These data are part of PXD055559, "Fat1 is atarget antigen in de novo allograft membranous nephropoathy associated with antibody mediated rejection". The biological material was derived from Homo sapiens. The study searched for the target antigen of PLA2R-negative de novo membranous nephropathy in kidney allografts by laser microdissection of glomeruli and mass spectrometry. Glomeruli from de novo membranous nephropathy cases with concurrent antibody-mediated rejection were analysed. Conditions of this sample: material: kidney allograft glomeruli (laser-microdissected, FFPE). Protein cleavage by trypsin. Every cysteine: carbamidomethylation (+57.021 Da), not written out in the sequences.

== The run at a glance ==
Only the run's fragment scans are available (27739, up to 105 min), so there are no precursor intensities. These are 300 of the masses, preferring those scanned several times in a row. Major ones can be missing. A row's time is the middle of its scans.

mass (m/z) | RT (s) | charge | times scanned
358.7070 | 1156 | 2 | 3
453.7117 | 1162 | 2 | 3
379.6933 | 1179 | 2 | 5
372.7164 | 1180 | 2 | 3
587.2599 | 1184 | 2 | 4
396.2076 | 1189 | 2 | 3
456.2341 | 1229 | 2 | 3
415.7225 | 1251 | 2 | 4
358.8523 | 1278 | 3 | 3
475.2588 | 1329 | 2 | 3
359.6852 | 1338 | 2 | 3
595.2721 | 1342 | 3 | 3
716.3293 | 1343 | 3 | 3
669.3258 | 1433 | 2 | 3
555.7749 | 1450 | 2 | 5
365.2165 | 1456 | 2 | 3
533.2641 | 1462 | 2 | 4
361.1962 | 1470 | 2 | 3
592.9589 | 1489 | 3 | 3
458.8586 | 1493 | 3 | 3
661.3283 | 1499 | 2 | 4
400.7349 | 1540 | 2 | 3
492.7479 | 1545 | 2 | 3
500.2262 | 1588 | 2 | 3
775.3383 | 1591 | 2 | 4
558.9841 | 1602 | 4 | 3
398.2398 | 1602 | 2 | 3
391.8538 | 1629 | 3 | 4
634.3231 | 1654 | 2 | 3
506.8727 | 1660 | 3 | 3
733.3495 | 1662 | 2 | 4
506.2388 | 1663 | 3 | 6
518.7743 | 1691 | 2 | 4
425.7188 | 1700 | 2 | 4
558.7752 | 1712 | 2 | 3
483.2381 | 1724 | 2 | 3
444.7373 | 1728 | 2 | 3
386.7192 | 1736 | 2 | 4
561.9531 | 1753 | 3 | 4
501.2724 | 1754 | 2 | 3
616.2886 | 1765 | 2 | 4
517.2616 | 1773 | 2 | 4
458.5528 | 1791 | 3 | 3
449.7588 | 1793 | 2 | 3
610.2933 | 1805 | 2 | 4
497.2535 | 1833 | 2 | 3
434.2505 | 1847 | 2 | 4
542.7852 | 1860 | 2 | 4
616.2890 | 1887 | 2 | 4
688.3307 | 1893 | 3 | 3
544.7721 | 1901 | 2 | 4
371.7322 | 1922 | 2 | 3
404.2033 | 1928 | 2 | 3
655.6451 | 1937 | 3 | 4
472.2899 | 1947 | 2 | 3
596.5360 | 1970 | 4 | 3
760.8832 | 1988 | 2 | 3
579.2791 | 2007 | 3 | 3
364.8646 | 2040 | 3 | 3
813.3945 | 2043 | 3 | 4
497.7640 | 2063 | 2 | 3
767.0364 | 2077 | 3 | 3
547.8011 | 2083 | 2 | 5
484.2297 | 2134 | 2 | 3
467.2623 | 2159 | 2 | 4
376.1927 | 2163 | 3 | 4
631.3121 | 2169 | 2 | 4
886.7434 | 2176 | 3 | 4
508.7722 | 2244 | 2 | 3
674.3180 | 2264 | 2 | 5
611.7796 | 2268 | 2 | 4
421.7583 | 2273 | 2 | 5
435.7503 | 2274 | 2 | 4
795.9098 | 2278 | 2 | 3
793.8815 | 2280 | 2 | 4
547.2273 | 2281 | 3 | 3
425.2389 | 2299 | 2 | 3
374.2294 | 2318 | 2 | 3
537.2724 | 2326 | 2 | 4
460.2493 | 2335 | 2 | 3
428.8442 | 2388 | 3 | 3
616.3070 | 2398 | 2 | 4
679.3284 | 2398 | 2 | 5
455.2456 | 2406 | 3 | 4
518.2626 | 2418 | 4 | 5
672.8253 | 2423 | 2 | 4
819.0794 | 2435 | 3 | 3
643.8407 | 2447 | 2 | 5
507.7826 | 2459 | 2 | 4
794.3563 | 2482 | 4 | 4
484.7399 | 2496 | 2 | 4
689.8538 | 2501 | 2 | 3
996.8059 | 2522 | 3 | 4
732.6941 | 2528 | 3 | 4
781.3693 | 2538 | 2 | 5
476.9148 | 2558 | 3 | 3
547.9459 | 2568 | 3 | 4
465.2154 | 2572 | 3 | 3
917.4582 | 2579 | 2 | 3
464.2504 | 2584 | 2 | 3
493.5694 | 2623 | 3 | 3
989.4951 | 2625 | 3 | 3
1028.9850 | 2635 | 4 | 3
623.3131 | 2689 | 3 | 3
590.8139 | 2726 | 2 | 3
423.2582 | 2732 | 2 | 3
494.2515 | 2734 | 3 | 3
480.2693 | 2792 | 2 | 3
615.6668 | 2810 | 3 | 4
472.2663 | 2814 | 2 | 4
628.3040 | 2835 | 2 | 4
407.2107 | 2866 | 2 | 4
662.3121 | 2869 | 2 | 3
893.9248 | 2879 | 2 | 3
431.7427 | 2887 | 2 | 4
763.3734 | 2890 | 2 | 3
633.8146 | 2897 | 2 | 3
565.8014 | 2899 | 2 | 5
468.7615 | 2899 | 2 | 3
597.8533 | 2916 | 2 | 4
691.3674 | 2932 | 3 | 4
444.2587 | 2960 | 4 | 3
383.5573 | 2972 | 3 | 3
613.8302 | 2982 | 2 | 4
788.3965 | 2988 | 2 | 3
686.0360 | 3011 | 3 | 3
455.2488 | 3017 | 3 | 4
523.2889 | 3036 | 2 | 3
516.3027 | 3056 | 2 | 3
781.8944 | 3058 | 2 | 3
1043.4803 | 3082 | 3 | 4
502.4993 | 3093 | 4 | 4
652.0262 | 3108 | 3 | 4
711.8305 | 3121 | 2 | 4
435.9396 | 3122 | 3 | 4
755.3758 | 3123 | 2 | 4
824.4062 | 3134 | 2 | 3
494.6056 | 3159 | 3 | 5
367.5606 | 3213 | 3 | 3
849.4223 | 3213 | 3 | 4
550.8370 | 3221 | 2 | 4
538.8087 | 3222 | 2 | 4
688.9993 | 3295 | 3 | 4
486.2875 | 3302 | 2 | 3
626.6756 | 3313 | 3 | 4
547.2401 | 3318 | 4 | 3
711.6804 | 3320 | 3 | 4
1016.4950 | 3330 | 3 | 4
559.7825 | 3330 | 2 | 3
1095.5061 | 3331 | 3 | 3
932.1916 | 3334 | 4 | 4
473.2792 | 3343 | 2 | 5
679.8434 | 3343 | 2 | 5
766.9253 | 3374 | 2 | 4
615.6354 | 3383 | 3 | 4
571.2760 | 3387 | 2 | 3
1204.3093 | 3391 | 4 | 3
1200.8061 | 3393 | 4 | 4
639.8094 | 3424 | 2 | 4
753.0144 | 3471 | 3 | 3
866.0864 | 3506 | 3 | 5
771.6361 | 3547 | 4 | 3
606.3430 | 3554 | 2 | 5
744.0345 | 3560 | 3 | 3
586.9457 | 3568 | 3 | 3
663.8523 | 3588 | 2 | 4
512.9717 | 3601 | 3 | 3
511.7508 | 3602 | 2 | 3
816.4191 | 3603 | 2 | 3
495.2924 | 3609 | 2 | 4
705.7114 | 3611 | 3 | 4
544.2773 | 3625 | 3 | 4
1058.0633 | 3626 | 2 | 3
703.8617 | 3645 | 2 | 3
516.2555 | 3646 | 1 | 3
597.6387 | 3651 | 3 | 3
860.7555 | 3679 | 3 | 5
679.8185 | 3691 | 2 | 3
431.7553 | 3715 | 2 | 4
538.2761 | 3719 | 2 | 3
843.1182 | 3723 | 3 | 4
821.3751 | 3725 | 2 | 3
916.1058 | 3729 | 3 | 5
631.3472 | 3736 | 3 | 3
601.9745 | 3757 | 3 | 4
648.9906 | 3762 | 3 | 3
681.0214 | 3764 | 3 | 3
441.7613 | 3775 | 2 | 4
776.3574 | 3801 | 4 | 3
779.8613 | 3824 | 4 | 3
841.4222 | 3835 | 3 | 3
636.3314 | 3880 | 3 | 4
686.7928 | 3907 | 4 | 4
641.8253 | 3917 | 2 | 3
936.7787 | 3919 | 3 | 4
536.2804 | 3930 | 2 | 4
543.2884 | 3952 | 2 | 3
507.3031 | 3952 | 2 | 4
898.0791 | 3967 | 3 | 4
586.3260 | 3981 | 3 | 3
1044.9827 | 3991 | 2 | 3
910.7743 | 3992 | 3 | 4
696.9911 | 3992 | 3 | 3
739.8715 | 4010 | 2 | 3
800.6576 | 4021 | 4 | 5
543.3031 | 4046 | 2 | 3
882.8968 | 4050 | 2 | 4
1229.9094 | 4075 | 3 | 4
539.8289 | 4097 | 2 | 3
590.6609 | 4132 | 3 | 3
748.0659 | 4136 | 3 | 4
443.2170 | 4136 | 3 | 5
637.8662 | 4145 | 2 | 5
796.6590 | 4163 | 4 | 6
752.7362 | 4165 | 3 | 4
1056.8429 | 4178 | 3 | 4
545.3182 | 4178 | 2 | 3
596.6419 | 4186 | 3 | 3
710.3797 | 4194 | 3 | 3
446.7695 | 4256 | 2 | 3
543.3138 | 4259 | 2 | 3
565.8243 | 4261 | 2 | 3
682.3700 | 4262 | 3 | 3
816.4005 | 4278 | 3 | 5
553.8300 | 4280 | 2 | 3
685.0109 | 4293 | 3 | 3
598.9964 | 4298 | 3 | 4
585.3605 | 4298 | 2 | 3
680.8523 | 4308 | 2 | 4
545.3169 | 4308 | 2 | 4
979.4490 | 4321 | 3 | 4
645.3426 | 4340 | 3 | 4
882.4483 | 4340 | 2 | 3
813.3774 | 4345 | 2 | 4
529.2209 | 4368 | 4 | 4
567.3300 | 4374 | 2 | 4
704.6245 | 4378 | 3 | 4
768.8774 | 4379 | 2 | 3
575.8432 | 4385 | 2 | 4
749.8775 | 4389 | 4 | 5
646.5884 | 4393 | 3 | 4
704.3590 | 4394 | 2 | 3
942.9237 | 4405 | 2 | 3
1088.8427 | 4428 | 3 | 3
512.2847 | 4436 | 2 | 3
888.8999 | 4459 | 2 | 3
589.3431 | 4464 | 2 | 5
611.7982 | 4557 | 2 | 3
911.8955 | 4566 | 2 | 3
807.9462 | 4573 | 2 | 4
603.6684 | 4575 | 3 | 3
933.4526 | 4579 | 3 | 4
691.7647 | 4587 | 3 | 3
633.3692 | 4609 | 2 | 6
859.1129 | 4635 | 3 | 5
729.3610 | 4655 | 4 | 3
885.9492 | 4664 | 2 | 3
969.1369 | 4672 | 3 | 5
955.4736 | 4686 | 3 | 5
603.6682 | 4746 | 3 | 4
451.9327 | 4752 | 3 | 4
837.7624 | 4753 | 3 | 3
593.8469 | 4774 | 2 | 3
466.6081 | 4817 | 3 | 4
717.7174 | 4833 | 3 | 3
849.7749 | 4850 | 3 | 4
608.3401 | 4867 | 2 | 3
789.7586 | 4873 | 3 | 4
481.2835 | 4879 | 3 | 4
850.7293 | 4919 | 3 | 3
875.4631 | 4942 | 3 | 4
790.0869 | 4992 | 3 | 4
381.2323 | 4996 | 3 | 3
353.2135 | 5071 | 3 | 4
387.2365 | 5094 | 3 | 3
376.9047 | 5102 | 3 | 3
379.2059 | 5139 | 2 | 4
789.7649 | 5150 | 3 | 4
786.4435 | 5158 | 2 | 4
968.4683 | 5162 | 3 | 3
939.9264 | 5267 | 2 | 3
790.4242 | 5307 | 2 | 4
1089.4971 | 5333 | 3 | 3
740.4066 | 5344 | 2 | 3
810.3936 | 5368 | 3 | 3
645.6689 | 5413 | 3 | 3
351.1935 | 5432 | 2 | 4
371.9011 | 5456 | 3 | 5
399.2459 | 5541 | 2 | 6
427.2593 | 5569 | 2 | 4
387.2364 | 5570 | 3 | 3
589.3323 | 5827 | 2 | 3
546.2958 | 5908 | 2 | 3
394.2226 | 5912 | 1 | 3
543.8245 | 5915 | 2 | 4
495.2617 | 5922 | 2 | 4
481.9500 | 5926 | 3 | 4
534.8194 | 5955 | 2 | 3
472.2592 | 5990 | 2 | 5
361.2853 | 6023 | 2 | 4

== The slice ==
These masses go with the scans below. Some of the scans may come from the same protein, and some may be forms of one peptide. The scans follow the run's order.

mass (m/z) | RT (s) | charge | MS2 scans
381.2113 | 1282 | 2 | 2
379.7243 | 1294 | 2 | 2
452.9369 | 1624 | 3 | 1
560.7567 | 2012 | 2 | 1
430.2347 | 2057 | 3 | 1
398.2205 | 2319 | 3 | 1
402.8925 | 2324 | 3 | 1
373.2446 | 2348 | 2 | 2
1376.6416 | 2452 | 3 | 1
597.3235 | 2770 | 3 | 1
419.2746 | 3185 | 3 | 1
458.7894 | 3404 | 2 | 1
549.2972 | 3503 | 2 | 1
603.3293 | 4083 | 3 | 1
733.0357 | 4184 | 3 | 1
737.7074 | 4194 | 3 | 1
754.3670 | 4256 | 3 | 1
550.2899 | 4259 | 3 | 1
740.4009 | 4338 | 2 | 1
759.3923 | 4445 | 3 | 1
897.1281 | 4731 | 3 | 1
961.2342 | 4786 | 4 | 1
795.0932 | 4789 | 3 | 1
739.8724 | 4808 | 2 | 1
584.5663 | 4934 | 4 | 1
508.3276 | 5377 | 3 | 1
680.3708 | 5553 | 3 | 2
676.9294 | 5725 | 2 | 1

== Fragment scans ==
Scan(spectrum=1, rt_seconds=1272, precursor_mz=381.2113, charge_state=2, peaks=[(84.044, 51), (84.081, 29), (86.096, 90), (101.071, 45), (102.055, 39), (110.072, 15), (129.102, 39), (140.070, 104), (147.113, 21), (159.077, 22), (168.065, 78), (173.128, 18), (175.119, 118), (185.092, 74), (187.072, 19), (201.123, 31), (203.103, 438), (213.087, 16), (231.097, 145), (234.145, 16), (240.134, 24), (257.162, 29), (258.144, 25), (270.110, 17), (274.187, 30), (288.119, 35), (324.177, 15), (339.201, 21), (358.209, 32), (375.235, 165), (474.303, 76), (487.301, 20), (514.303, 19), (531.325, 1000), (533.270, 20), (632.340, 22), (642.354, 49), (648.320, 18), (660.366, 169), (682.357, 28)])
Peaks accounted for: 84.044 Imm-E-H2O, 102.055 Imm-E, 159.077 int(EG-CO), 173.128 int(VT-CO), 175.119 y1, 187.072 int(EG), 201.123 int(VT), 203.103 a2, 213.087 b2-H2O, 231.097 b2, 240.134 int(GVT-H2O), 257.162 y2-NH3, 258.144 int(GVT), 270.110 b3-H2O, 274.187 y2, 288.119 b3, 358.209 y3-NH3, 375.235 y3, 474.303 y4, 514.303 y5-NH3, 531.325 y5, 642.354 y6-H2O, 660.366 y6
Top hit: TEGVTVR (0.99)
Source protein: Glycine amidinotransferase, mitochondrial (GATM, P50440)

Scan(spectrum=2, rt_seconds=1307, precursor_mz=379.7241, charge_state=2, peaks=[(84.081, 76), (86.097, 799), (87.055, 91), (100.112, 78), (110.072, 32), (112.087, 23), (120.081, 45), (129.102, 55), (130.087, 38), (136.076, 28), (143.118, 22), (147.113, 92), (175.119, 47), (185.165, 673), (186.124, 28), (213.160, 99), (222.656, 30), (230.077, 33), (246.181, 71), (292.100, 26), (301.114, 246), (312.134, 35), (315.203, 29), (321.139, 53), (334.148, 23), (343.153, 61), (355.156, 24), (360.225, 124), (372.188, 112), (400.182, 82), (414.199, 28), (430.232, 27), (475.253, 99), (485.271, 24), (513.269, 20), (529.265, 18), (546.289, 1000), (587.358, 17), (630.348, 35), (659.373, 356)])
Peaks accounted for: 84.081 Imm-K-NH3, 86.097 Imm-L/I, 87.055 Imm-N, 129.102 y1-H2O, 130.087 y1-NH3, 147.113 y1, 185.165 a2, 213.160 b2, 230.077 int(DN), 246.181 y2, 301.114 int(ADN), 360.225 y3, 400.182 int(ADNV), 414.199 int(IADN), 475.253 y4, 485.271 a5, 513.269 b5, 529.265 y5-NH3, 546.289 y5, 659.373 y6
Top hit: VIADNVK (0.99)
Source protein: Triosephosphate isomerase (TPI1, P60174)

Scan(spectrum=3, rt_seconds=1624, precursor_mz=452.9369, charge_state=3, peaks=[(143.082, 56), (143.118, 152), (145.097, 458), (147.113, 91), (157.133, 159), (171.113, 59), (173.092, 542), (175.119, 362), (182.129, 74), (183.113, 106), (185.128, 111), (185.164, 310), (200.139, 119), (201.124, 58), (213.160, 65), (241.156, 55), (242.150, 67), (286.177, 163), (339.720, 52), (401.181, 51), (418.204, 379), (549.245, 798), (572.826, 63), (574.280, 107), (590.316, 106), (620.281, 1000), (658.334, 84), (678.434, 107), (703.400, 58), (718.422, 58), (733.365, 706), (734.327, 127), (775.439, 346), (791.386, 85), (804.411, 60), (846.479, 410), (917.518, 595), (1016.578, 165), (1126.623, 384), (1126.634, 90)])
Peaks accounted for: 175.119 y1, 185.164 a2, 213.160 b2, 242.150 int(VAA), 572.826 y11++, 718.422 y6, 775.439 y7, 846.479 y8, 917.518 y9, 1016.578 y10, 1126.634 y11-H2O
Top hit: VIQVAAGSSNLK(+14.02)R (0.80); or anything else (0.20)
Source protein: Aldehyde dehydrogenase, mitochondrial (ALDH2, P05091), if the peptide is right

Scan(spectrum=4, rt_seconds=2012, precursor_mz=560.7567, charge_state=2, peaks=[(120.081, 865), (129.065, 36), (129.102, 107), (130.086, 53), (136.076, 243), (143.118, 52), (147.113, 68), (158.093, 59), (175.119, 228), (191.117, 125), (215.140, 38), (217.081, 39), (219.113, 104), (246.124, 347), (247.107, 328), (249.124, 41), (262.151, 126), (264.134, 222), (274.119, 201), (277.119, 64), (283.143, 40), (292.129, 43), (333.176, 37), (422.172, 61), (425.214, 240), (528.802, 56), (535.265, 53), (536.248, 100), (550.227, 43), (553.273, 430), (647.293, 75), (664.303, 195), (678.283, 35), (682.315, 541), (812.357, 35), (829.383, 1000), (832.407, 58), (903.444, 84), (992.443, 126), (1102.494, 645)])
Peaks accounted for: 120.081 Imm-F, 136.076 Imm-Y, 158.093 y1-NH3, 175.119 y1, 249.124 int(FE-CO), 262.151 y2, 264.134 a2, 274.119 b2-H2O, 277.119 int(FE), 292.129 b2, 422.172 b3-NH3, 425.214 y3, 535.265 y4-H2O, 536.248 y4-NH3, 550.227 b4-H2O, 553.273 y4, 664.303 y5-H2O, 678.283 b5-H2O, 682.315 y5, 812.357 y6-NH3, 829.383 y6, 992.443 y7
Top hit: QYFEQYSR (0.99)
Source protein: Tight junction protein 1 (TJP1, Q07157)

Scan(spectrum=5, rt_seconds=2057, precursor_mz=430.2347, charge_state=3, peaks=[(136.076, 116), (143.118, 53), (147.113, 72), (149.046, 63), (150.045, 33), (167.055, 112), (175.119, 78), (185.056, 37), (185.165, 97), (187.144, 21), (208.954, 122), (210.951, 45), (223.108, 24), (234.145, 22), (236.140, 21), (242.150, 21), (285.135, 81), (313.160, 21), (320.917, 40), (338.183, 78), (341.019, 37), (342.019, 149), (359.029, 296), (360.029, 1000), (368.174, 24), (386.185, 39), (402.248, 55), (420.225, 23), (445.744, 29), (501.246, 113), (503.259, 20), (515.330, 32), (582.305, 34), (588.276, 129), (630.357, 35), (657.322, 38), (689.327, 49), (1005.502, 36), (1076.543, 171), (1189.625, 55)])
Peaks accounted for: 147.113 y1, 185.165 a2, 234.145 y2, 420.225 y3, 445.744 y7++, 503.259 y8++, 1005.502 y8, 1076.543 y9, 1189.625 y10
Top hit: VIADNVK(+14.02)DWSK (0.30); or VIADNVKD(+14.02)WSK (0.05); or anything else (0.65)
Source protein: Triosephosphate isomerase (TPI1, P60174), if the peptide is right

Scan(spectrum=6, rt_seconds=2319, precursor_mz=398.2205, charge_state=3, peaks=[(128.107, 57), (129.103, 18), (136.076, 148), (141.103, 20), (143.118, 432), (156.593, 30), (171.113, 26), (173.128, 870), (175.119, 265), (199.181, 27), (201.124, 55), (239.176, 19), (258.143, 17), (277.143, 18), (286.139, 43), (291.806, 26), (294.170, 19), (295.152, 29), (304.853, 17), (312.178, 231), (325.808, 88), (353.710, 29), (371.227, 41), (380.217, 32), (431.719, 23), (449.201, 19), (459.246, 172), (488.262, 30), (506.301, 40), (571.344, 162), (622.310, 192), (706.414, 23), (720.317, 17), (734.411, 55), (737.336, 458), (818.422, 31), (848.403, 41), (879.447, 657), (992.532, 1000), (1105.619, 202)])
Peaks accounted for: 136.076 Imm-Y, 156.593 y2++, 173.128 a2, 175.119 y1, 201.124 b2, 258.143 int(K(+14.02)D), 294.170 y2-H2O, 295.152 y2-NH3, 312.178 y2, 371.227 int(IK(+14.02)D), 431.719 y6-NH3++, 459.246 y3, 571.344 b5, 622.310 y4, 706.414 a6, 720.317 y5-NH3, 734.411 b6, 737.336 y5, 879.447 y6, 992.532 y7, 1105.619 y8
Top hit: SIIK(+14.02)DYFHR (0.90)
Source protein: Glycine amidinotransferase, mitochondrial (GATM, P50440)

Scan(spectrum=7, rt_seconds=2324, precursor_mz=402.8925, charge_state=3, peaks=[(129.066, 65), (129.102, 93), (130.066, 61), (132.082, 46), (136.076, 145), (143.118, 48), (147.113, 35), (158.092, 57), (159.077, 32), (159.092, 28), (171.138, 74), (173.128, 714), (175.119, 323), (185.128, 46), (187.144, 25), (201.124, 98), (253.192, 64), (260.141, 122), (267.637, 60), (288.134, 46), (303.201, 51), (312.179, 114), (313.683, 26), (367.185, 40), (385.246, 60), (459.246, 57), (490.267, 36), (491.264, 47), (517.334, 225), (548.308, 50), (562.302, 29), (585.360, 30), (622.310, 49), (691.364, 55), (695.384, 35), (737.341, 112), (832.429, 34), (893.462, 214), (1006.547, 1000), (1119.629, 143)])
Against scan 6, this peptide measures about 14.02 Da heavier. The peaks in common include that scan's b2, y1, y2, y3, y4 and y5. Shifted by that mass: that scan's b5 to 585.360, y6 to 893.462, y7 to 1006.547, y8 to 1119.629.
Peaks accounted for: 136.076 Imm-Y, 158.092 y1-NH3, 173.128 a2, 175.119 y1, 201.124 b2, 312.179 y2, 385.246 int(IK(+28.03)D), 459.246 y3, 548.308 int(IK(+28.03)DY), 585.360 b5, 622.310 y4, 737.341 y5, 893.462 y6, 1006.547 y7, 1119.629 y8
Top hit: SIIK(+28.03)DYFHR (0.90)
Source protein: Glycine amidinotransferase, mitochondrial (GATM, P50440)

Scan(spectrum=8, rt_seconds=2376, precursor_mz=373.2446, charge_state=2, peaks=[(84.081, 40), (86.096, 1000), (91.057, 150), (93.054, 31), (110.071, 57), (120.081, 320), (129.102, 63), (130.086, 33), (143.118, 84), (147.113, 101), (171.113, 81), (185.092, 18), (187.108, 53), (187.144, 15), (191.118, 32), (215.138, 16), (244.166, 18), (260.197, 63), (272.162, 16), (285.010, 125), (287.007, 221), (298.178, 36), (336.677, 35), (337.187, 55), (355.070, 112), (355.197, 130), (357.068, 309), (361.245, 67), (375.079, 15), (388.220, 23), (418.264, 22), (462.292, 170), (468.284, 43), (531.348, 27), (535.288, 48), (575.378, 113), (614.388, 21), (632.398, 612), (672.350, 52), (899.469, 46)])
Peaks accounted for: 84.081 Imm-K-NH3, 86.096 Imm-L/I, 129.102 y1-H2O, 130.086 y1-NH3, 143.118 a2, 147.113 y1, 171.113 b2, 187.144 int(IT-CO), 215.138 int(IT), 260.197 y2, 272.162 int(GIT), 361.245 y3, 462.292 y4, 468.284 b5-H2O, 575.378 y5, 614.388 y6-H2O, 632.398 y6
Top hit: LGITTIK (0.99)
Source protein: Glycine amidinotransferase, mitochondrial (GATM, P50440)
Further peaks fit a co-eluting peptide: FAGGLHFSGPK, charge 3, m/z 373.20; its peaks: 244.166 y2, 388.220 y4, 535.288 y5, 672.350 y6, 899.469 y9

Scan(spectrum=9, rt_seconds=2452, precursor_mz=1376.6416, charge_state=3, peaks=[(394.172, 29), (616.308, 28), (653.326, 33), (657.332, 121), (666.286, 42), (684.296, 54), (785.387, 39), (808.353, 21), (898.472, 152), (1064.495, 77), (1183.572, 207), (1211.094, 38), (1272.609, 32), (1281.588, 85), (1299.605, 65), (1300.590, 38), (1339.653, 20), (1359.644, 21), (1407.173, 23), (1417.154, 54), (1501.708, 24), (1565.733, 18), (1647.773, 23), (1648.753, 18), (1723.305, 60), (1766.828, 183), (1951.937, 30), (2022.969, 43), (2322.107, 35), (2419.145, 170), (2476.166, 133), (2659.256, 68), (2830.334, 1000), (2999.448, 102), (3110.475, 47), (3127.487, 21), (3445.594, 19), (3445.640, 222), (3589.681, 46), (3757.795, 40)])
Peaks accounted for: none made
Top hit: unidentified

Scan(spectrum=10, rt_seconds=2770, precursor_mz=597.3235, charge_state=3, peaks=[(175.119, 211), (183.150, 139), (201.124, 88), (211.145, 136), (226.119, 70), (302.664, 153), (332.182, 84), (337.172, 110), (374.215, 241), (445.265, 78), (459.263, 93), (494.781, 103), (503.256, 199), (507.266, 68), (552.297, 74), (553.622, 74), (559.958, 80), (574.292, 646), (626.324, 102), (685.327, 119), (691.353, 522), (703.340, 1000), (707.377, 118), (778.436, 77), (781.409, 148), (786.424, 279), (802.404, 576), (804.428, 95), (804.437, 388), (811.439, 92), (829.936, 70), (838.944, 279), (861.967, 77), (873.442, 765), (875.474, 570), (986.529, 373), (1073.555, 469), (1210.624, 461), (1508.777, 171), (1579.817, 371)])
Peaks accounted for: 175.119 y1, 183.150 a2, 201.124 int(SL), 211.145 b2, 226.119 int(PAG), 374.215 y3, 459.263 b9++, 494.781 b10++, 503.256 y4, 574.292 y5, 685.327 y6-H2O, 703.340 y6, 781.409 y15-H2O++, 786.424 b8-H2O, 802.404 y7, 804.437 b8, 829.936 y16-H2O++, 838.944 y16++, 873.442 y8, 986.529 y9, 1073.555 y10, 1210.624 y11, 1508.777 y14, 1579.817 y15
Top hit: LPAGLQHSLAVEAEAQR (0.99)
Source protein: Podocin (NPHS2, Q9NP85)

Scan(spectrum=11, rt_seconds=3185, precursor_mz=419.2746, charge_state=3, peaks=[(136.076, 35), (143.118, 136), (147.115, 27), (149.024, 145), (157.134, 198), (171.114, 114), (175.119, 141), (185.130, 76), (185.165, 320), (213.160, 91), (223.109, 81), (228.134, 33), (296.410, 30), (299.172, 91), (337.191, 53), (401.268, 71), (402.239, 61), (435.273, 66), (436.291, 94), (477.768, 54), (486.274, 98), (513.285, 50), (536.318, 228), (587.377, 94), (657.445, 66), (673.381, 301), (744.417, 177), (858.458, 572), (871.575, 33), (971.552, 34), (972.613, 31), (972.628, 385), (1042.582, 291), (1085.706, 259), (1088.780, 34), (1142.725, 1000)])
Relative to scan 8, the neutral mass is about 510.33 Da heavier. Shared peaks include scan 8's b2. Moved by the same mass: scan 8's y1 to 657.445 (y5 here), y3 to 871.575 (y7 here), y4 to 972.613 (y8 here), y5 to 1085.706 (y9 here), y6 to 1142.725 (y10 here).
Peaks accounted for: 143.118 a2, 171.114 b2, 175.119 y1, 402.239 y3, 436.291 y7++, 657.445 y5, 871.575 y7, 972.613 y8, 1085.706 y9, 1142.725 y10
Top hit: LGITTIK(+28.03)VNIR (0.85); or anything else (0.15)
Source protein: Glycine amidinotransferase, mitochondrial (GATM, P50440)

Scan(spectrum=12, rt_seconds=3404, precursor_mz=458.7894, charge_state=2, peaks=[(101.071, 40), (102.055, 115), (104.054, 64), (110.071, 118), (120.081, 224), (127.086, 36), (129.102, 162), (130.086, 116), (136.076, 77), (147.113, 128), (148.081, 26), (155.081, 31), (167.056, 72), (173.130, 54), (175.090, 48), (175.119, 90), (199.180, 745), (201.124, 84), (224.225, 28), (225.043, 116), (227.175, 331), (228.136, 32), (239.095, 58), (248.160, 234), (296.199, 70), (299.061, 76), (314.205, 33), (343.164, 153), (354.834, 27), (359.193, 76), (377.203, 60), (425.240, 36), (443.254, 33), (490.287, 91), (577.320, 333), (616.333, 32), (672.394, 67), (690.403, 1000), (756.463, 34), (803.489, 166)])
Peaks accounted for: 102.055 Imm-E, 129.102 y1-H2O, 130.086 y1-NH3, 147.113 y1, 173.130 int(LS-CO), 199.180 a2, 201.124 int(LS), 227.175 b2, 248.160 y2, 296.199 int(LLS-H2O), 314.205 int(LLS), 359.193 y3-H2O, 377.203 y3, 443.254 int(LSLE), 490.287 y4, 577.320 y5, 672.394 y6-H2O, 690.403 y6, 803.489 y7
Top hit: LLLSLETK (0.99)
Source protein: Dysferlin (DYSF, O75923)

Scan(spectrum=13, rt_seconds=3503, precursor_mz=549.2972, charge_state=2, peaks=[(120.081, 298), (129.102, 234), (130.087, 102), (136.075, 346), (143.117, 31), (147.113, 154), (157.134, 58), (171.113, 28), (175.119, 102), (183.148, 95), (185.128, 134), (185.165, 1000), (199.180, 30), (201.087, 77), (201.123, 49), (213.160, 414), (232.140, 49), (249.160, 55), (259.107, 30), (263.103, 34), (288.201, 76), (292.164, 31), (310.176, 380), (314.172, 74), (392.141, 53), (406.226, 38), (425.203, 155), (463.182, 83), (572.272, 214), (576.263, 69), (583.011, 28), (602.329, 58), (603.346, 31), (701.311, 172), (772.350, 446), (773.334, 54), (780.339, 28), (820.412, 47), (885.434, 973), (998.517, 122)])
Peaks accounted for: 120.081 Imm-F, 129.102 y1-H2O, 130.087 y1-NH3, 136.075 Imm-Y, 147.113 y1, 157.134 int(LA-CO), 185.128 int(LA), 185.165 a2, 201.087 int(AE), 213.160 b2, 263.103 int(FD), 292.164 y2-H2O, 310.176 y2, 314.172 int(LAE), 425.203 y3, 463.182 int(AEFD), 572.272 y4, 701.311 y5, 772.350 y6, 885.434 y7, 998.517 y8
Top hit: VILAEFDYK (0.99)
Source protein: Sulfide:quinone oxidoreductase, mitochondrial (SQOR, Q9Y6N5)

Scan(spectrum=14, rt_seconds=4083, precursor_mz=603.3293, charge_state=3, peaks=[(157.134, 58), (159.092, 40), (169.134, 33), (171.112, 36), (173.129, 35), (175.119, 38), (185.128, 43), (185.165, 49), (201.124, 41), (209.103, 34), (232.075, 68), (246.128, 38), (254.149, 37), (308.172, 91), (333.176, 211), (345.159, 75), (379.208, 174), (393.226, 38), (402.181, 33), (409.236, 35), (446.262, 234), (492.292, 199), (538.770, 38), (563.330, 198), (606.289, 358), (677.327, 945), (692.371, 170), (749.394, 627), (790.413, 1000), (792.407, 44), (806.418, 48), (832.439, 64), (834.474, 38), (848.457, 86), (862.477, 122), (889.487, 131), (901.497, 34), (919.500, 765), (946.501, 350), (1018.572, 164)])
Peaks accounted for: 157.134 int(AL-CO), 171.112 b2, 185.128 int(AL), 209.103 int(AH), 232.075 int(AC), 308.172 b3, 333.176 y3, 345.159 int(IAC), 379.208 b4, 393.226 int(AHAL), 402.181 int(ACIG), 446.262 y4, 492.292 b5, 563.330 b6, 606.289 y5, 677.327 y6, 692.371 b7, 749.394 b8, 790.413 y7, 862.477 b9, 889.487 y8, 919.500 b10, 946.501 y9, 1018.572 b11
Top hit: VAHALAEGLGVIACIGEK (0.99)
Source protein: Triosephosphate isomerase (TPI1, P60174)

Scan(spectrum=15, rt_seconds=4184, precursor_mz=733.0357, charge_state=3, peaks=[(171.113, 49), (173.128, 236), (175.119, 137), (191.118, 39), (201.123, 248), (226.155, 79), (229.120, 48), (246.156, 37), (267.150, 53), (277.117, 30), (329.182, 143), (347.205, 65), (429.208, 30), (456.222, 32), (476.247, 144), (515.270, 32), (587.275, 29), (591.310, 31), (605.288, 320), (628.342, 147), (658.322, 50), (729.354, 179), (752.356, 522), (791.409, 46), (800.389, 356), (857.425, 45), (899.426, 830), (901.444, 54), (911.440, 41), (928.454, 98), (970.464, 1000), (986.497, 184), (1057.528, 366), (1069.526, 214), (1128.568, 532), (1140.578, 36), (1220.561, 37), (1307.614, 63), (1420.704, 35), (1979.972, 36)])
Peaks accounted for: 171.113 int(AV), 173.128 a2, 175.119 y1, 201.123 b2, 226.155 int(PK), 246.156 y2, 277.117 int(FE), 329.182 b3, 347.205 y3, 476.247 y4, 587.275 y5-H2O, 605.288 y5, 658.322 int(PKPDYG), 752.356 y6, 899.426 y7, 970.464 y8, 986.497 b9, 1057.528 b10, 1069.526 y9, 1128.568 b11, 1140.578 y10
Top hit: TVQPKPDYGAAVAFFEETAR (0.99)
Source protein: Aminoacylase-1 (ACY1, Q03154)

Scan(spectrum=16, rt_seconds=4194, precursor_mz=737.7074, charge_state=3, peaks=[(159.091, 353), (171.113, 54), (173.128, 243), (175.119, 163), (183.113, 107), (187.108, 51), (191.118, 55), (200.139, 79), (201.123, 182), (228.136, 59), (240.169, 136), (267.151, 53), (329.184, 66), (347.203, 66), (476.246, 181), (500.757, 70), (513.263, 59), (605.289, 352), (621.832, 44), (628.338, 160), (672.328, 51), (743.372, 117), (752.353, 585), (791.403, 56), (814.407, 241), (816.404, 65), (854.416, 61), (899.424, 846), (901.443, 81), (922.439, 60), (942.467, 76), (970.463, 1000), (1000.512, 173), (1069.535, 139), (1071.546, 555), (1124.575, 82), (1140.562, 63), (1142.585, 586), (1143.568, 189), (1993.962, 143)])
Compared with scan 15, this peptide measures about 14.02 Da heavier. The peaks in common include that scan's y3, y4, y5, y6, y7, y8, y9 and y10. Moved by the same mass: scan 15's b9 to 1000.512, b10 to 1071.546, b11 to 1142.585.
Peaks accounted for: 171.113 int(AV), 173.128 a2, 175.119 y1, 183.113 b2-H2O, 200.139 int(VQ-CO), 201.123 b2, 228.136 int(VQ), 240.169 int(PK(+14.02)), 329.184 b3, 347.203 y3, 476.246 y4, 500.757 b9++, 605.289 y5, 752.353 y6, 899.424 y7, 970.463 y8, 1000.512 b9, 1069.535 y9, 1071.546 b10, 1124.575 b11-H2O, 1140.562 y10, 1142.585 b11, 1993.962 y18-NH3
Top hit: TVQPK(+14.02)PDYGAAVAFFEETAR (0.70); or TVQPKPD(+14.02)YGAAVAFFEETAR (0.10); or anything else (0.20)
Source protein: Aminoacylase-1 (ACY1, Q03154)

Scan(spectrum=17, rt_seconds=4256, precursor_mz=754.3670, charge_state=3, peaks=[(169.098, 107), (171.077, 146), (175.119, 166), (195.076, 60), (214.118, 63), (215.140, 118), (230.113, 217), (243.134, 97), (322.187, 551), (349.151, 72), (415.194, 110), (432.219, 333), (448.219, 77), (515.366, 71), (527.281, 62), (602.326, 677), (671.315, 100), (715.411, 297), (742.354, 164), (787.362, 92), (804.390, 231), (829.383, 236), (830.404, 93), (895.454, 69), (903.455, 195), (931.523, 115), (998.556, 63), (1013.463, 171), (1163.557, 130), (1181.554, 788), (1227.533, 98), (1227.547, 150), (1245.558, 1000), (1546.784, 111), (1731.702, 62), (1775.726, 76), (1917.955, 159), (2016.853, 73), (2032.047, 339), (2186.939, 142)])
Peaks accounted for: 169.098 int(PA), 175.119 y1, 214.118 int(NV), 215.140 a2, 243.134 b2, 322.187 y2, 349.151 int(AYN), 415.194 y7++, 448.219 int(VAYN), 527.281 b6, 671.315 y5, 742.354 y6, 787.362 b8-NH3, 804.390 b8, 829.383 y7, 903.455 b9, 1013.463 y9-CH4SO, 1181.554 y11-CH4SO, 1227.547 y11-H2O, 1245.558 y11
Top hit: LEGGVAYNVIPATM(+15.99)SASFDFR (0.99)
Source protein: Aminoacylase-1 (ACY1, Q03154)

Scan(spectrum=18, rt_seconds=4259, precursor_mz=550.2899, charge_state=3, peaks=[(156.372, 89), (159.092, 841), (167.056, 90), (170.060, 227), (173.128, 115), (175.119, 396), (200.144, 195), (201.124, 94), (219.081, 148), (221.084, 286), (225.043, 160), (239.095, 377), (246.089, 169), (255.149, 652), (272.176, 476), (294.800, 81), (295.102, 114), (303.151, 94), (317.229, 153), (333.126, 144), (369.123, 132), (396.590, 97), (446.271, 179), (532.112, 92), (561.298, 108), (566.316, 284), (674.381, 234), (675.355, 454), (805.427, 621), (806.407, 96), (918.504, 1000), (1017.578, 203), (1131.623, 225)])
Peaks accounted for: 159.092 Imm-W, 173.128 int(LS-CO), 175.119 y1, 201.124 int(LS), 219.081 int(SM), 246.089 int(MN), 272.176 a2, 317.229 y2, 333.126 int(SMN), 446.271 y3, 561.298 y4, 566.316 y9++, 674.381 y5, 675.355 y11++, 805.427 y6, 918.504 y7, 1017.578 y8, 1131.623 y9
Top hit: WLSMNVLMLDEK(+14.02)R (0.85); or anything else (0.15)
Source protein: Glycine amidinotransferase, mitochondrial (GATM, P50440)

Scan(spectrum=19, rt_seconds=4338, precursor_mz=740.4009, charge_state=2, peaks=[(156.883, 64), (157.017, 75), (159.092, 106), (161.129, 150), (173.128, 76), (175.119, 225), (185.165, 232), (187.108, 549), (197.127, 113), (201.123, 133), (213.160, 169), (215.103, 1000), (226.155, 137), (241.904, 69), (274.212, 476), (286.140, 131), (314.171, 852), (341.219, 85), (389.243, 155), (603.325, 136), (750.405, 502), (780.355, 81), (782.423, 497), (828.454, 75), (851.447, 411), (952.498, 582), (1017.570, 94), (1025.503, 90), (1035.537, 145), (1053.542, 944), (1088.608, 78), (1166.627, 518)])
Peaks accounted for: none made
Top hit: none found

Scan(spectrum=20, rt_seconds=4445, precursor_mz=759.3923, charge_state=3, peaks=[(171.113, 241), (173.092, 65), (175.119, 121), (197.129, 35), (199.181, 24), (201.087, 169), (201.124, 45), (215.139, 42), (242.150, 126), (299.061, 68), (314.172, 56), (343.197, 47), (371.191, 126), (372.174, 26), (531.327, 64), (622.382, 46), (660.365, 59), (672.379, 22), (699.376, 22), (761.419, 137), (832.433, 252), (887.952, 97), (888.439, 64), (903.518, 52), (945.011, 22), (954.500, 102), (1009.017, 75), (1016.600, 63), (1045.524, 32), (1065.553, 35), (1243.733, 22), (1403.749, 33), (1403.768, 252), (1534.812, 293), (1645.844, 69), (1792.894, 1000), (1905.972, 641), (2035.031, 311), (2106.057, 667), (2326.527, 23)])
Against scan 1, the neutral mass is about 1514.75 Da heavier. Shared peaks include that scan's y1, y5 and y6.
Peaks accounted for: 171.113 b2, 173.092 int(AE-CO), 175.119 y1, 201.087 int(AE), 201.124 int(VT), 242.150 b3, 314.172 int(AEI), 343.197 a4, 371.191 b4, 372.174 int(EIE), 531.327 y5, 622.382 y11++, 660.365 y6, 761.419 y7, 832.433 y14++, 887.952 y15-H2O++, 888.439 y15-NH3++, 903.518 y8, 1009.017 y17-H2O++, 1016.600 y9, 1243.733 y11, 1403.768 y12, 1534.812 y13, 1645.844 y14-H2O, 1792.894 y15, 1905.972 y16, 2035.031 y17, 2106.057 y18
Top hit: AVAEIEEMCNILK(+14.02)TEGVTVR (0.90)
Source protein: Glycine amidinotransferase, mitochondrial (GATM, P50440)

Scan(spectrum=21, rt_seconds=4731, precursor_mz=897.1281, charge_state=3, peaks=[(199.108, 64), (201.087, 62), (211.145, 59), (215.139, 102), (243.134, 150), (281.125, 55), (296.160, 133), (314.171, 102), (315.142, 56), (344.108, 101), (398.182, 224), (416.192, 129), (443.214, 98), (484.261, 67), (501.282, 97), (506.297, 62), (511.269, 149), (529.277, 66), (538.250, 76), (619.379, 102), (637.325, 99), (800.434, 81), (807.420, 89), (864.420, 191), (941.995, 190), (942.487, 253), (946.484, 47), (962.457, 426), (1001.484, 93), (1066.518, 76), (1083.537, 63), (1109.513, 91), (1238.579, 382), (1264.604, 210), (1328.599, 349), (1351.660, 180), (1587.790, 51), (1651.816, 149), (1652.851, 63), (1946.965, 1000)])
Peaks accounted for: 296.160 int(TPP), 315.142 b3, 398.182 b4-H2O, 416.192 b4, 501.282 a5, 506.297 int(PPTPI), 511.269 b5-H2O, 529.277 b5, 619.379 int(PPTPII), 800.434 y7-CH4SO, 864.420 y7, 1001.484 y8, 1328.599 y11, 1651.816 y14, 1946.965 y17
Top hit: AGWTIITPPTPIIPDDHPLWM(+15.99)SSK (0.90)
Source protein: Glycine amidinotransferase, mitochondrial (GATM, P50440)

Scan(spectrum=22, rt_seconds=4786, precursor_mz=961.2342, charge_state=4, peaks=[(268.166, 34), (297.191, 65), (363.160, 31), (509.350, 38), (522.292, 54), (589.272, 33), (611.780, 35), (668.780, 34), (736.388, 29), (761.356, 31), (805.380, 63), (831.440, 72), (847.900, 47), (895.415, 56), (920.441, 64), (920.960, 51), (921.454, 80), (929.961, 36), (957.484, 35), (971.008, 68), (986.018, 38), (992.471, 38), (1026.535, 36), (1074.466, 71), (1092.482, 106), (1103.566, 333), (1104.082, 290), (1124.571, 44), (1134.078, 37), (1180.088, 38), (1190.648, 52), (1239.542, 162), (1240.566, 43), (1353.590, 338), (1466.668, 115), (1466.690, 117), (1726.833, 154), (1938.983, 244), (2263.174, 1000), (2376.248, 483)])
Peaks accounted for: 268.166 int(IGP), 522.292 y4, 668.780 b12-NH3++, 1026.535 y17++, 1074.466 b10-H2O, 1092.482 b10, 1103.566 y19++, 1239.542 b11, 1353.590 b12, 1466.668 b13, 1726.833 y14, 1938.983 y16, 2263.174 y20, 2376.248 y21
Top hit: DPNPMHIDATFNIIGPGIVLSNPDRPCHQIDLFK (0.90)
Source protein: Glycine amidinotransferase, mitochondrial (GATM, P50440)

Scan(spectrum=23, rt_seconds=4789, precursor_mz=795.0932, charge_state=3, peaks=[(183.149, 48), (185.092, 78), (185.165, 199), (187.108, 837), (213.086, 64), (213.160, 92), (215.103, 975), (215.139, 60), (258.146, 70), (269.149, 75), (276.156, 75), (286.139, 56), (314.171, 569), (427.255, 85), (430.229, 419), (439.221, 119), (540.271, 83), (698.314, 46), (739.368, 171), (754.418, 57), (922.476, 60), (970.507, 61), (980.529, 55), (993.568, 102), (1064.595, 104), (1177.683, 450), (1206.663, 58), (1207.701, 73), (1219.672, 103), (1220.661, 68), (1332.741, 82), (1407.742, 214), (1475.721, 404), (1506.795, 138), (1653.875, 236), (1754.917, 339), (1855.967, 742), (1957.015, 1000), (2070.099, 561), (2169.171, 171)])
Peaks accounted for: 185.165 int(VL-CO), 187.108 a2, 213.160 int(VL), 215.103 b2, 215.139 int(LT), 258.146 y2-H2O, 276.156 y2, 314.171 b3, 427.255 b4, 439.221 y3, 540.271 y4, 970.507 y17-NH3++, 1064.595 y9, 1177.683 y10, 1407.742 y12, 1506.795 y13, 1653.875 y14, 1754.917 y15, 1855.967 y16, 1957.015 y17, 2070.099 y18, 2169.171 y19
Top hit: DVVLTTTFVDDIK(+14.02)ALPTTYEK (0.85); or anything else (0.15)
Source protein: Complement component C9 (C9, P02748)

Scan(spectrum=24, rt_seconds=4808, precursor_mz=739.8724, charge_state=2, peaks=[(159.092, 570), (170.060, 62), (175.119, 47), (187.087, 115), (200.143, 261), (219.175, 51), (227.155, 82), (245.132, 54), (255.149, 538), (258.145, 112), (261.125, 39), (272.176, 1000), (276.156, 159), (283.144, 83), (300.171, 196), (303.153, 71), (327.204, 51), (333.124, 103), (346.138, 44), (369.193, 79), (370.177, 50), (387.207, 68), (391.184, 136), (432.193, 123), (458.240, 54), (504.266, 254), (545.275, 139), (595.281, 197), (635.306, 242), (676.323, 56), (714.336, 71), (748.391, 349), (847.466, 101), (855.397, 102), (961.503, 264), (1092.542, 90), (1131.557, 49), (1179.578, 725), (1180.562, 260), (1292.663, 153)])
Relative to scan 18, the neutral mass is about 170.12 Da lighter. Shifted by that mass: that scan's y3 to 276.156 (y2 here), y4 to 391.184 (y3 here), y5 to 504.266 (y4 here), y6 to 635.306 (y5 here), y7 to 748.391 (y6 here).
Peaks accounted for: 159.092 Imm-W, 245.132 int(LM), 258.145 y2-H2O, 272.176 a2, 276.156 y2, 300.171 b2, 327.204 int(NVL), 333.124 int(SMN), 369.193 b3-H2O, 387.207 b3, 391.184 y3, 432.193 int(SMNV), 504.266 y4, 635.306 y5, 714.336 b6-NH3, 748.391 y6, 847.466 y7, 961.503 y8, 1092.542 y9, 1179.578 y10, 1292.663 y11
Top hit: WLSMNVLMLDEK (0.99)
Source protein: Glycine amidinotransferase, mitochondrial (GATM, P50440)

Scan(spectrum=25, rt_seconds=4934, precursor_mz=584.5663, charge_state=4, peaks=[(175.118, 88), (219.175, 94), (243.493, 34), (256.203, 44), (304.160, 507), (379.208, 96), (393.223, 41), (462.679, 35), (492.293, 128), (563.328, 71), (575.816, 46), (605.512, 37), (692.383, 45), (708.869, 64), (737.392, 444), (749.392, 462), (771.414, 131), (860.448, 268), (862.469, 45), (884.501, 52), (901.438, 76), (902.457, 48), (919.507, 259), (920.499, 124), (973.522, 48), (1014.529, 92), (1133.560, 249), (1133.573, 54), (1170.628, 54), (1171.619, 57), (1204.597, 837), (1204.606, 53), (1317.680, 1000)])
Compared with scan 14, this peptide measures about 527.27 Da heavier. The peaks in common include scan 14's b4, b5, b6, b7, b8, b9 and b10. Moved by the same mass: that scan's y3 to 860.448 (y7 here), y4 to 973.522 (y8 here), y5 to 1133.560 (y9 here), y6 to 1204.597 (y10 here), y7 to 1317.680 (y11 here).
Peaks accounted for: 175.118 y1, 256.203 int(K(+14.02)L), 304.160 y2, 379.208 b4, 393.223 int(AHAL), 492.293 b5, 563.328 b6, 692.383 b7, 708.869 y12++, 737.392 y13++, 749.392 b8, 860.448 y7, 862.469 b9, 919.507 b10, 973.522 y8, 1014.529 y19++, 1133.560 y9, 1204.597 y10, 1317.680 y11
Top hit: VAHALAEGLGVIACIGEK(+14.02)LDER (0.65); or VAHALAEGLGVIACIGE(+14.02)KLDER (0.15); or VAHALAEGLGVIACIGEKLD(+14.02)ER (0.10)
Source protein: Triosephosphate isomerase (TPI1, P60174)

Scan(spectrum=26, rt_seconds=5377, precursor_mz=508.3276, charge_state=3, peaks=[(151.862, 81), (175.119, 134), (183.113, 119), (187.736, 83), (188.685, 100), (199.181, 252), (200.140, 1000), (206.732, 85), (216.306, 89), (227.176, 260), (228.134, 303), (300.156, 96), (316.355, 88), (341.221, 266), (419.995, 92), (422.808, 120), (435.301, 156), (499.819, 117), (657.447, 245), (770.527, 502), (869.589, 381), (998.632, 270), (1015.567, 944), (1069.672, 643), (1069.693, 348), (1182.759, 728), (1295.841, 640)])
Peaks accounted for: 175.119 y1, 199.181 int(LL-CO), 200.140 a2, 227.176 int(LL), 228.134 b2, 300.156 int(AEV), 341.221 b3, 435.301 y7++, 499.819 y8++, 657.447 y5, 770.527 y6, 869.589 y7, 998.632 y8, 1069.672 y9, 1182.759 y10, 1295.841 y11
Top hit: NLLLAEVINIIK(+14.02)R (0.85); or anything else (0.15)
Source protein: 4-aminobutyrate aminotransferase, mitochondrial (ABAT, P80404)

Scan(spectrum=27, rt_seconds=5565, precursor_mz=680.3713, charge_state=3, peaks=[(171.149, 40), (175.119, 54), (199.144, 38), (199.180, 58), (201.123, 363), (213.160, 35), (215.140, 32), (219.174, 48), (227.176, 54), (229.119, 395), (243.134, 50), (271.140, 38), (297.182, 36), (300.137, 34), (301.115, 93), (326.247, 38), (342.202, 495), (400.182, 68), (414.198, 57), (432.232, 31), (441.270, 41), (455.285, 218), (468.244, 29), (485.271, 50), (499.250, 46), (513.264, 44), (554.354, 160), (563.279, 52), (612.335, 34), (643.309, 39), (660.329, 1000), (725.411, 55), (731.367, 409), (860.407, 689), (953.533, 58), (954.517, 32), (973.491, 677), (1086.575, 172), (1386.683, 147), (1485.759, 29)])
Peaks accounted for: 171.149 int(VV-CO), 175.119 y1, 199.144 int(VV), 199.180 int(IL-CO), 201.123 a2, 213.160 int(IV), 215.140 int(EI-CO), 227.176 int(IL), 229.119 b2, 243.134 int(EI), 271.140 int(VGN), 300.137 int(APM), 301.115 int(GNE), 342.202 b3, 400.182 int(VGNE), 414.198 int(GNEI), 432.232 y3, 455.285 b4, 554.354 b5, 563.279 y4, 643.309 y5-NH3, 660.329 y5, 731.367 y6, 860.407 y7, 953.533 b9, 973.491 y8, 1086.575 y9, 1386.683 y12, 1485.759 y13
Top hit: DILIVVGNEIIEAPMAWR (0.99)
Source protein: Glycine amidinotransferase, mitochondrial (GATM, P50440)

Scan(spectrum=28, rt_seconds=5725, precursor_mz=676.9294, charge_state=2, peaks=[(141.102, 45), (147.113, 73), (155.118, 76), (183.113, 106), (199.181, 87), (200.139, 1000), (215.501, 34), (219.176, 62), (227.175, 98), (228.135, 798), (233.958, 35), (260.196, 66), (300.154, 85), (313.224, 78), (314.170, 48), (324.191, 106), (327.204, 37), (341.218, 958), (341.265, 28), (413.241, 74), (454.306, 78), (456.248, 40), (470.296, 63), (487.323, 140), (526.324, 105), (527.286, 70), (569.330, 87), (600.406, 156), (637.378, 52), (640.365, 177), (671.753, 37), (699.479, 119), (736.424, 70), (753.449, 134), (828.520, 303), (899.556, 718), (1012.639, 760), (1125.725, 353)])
Against scan 26, this peptide measures about 170.12 Da lighter. The peaks in common include that scan's b2 and b3. Moved by the same mass: that scan's y5 to 487.323 (y4 here), y6 to 600.406 (y5 here), y7 to 699.479 (y6 here), y8 to 828.520 (y7 here), y9 to 899.556 (y8 here).
Peaks accounted for: 147.113 y1, 199.181 int(LL-CO), 200.139 a2, 227.175 int(LL), 228.135 b2, 260.196 y2, 300.154 int(AEV), 313.224 a3, 314.170 int(LAE), 324.191 b3-NH3, 327.204 int(VIN), 341.218 b3, 413.241 int(LAEV), 454.306 b4, 456.248 int(EVIN), 470.296 y4-NH3, 487.323 y4, 600.406 y5, 699.479 y6, 736.424 b7-NH3, 753.449 b7, 828.520 y7, 899.556 y8, 1012.639 y9, 1125.725 y10
Top hit: NLLLAEVINIIK (0.99)
Source protein: 4-aminobutyrate aminotransferase, mitochondrial (ABAT, P80404)

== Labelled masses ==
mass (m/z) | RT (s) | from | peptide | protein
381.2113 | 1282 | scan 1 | TEGVTVR | GATM
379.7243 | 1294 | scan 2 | VIADNVK | TPI1
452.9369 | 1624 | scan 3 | VIQVAAGSSNLK(+14.02)R (uncertain) | ALDH2, if the peptide is right
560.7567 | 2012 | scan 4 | QYFEQYSR | TJP1
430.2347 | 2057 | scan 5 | VIADNVK(+14.02)DWSK (only a guess) | TPI1, if the peptide is right
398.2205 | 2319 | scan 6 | SIIK(+14.02)DYFHR | GATM
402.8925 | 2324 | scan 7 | SIIK(+28.03)DYFHR | GATM
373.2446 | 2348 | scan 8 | LGITTIK | GATM
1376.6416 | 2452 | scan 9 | unassigned | -
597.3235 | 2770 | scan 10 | LPAGLQHSLAVEAEAQR | NPHS2
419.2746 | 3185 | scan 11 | LGITTIK(+28.03)VNIR | GATM
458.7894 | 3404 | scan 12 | LLLSLETK | DYSF
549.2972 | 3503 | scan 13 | VILAEFDYK | SQOR
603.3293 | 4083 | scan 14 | VAHALAEGLGVIACIGEK | TPI1
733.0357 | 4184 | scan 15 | TVQPKPDYGAAVAFFEETAR | ACY1
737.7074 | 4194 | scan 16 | TVQPK(+14.02)PDYGAAVAFFEETAR (site uncertain) | ACY1
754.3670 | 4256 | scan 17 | LEGGVAYNVIPATM(+15.99)SASFDFR | ACY1
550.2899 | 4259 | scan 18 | WLSMNVLMLDEK(+14.02)R | GATM
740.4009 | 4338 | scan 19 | unassigned | -
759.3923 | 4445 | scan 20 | AVAEIEEMCNILK(+14.02)TEGVTVR | GATM
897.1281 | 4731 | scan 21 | AGWTIITPPTPIIPDDHPLWM(+15.99)SSK | GATM
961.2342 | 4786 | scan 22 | DPNPMHIDATFNIIGPGIVLSNPDRPCHQIDLFK | GATM
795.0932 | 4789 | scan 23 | DVVLTTTFVDDIK(+14.02)ALPTTYEK | C9
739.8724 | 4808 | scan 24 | WLSMNVLMLDEK | GATM
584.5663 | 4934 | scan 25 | VAHALAEGLGVIACIGEK(+14.02)LDER (site uncertain) | TPI1
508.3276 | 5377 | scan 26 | NLLLAEVINIIK(+14.02)R | ABAT
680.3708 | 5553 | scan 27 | DILIVVGNEIIEAPMAWR | GATM
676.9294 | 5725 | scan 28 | NLLLAEVINIIK | ABAT

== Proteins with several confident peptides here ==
- Scans 1, 6, 7, 8, 11, 18, 20, 21, 22, 24 and 27: 10 peptides of Glycine amidinotransferase, mitochondrial (GATM, P50440). These scans cover residues 123-142, 170-187, 198-206, 298-331, 333-369 and 386-396 of its 423 residues.
- Scans 2, 14 and 25: 3 peptides of Triosephosphate isomerase (TPI1, P60174). These scans cover residues 114-135 and 150-156 of its 249 residues. Scan 5 may belong here too.
- Scans 15, 16 and 17: 2 peptides of Aminoacylase-1 (ACY1, Q03154). These scans cover residues 24-43 and 256-276 of its 408 residues.
- Scans 26 and 28: 2 peptides of 4-aminobutyrate aminotransferase, mitochondrial (ABAT, P80404). These scans cover residues 389-401 of its 500 residues.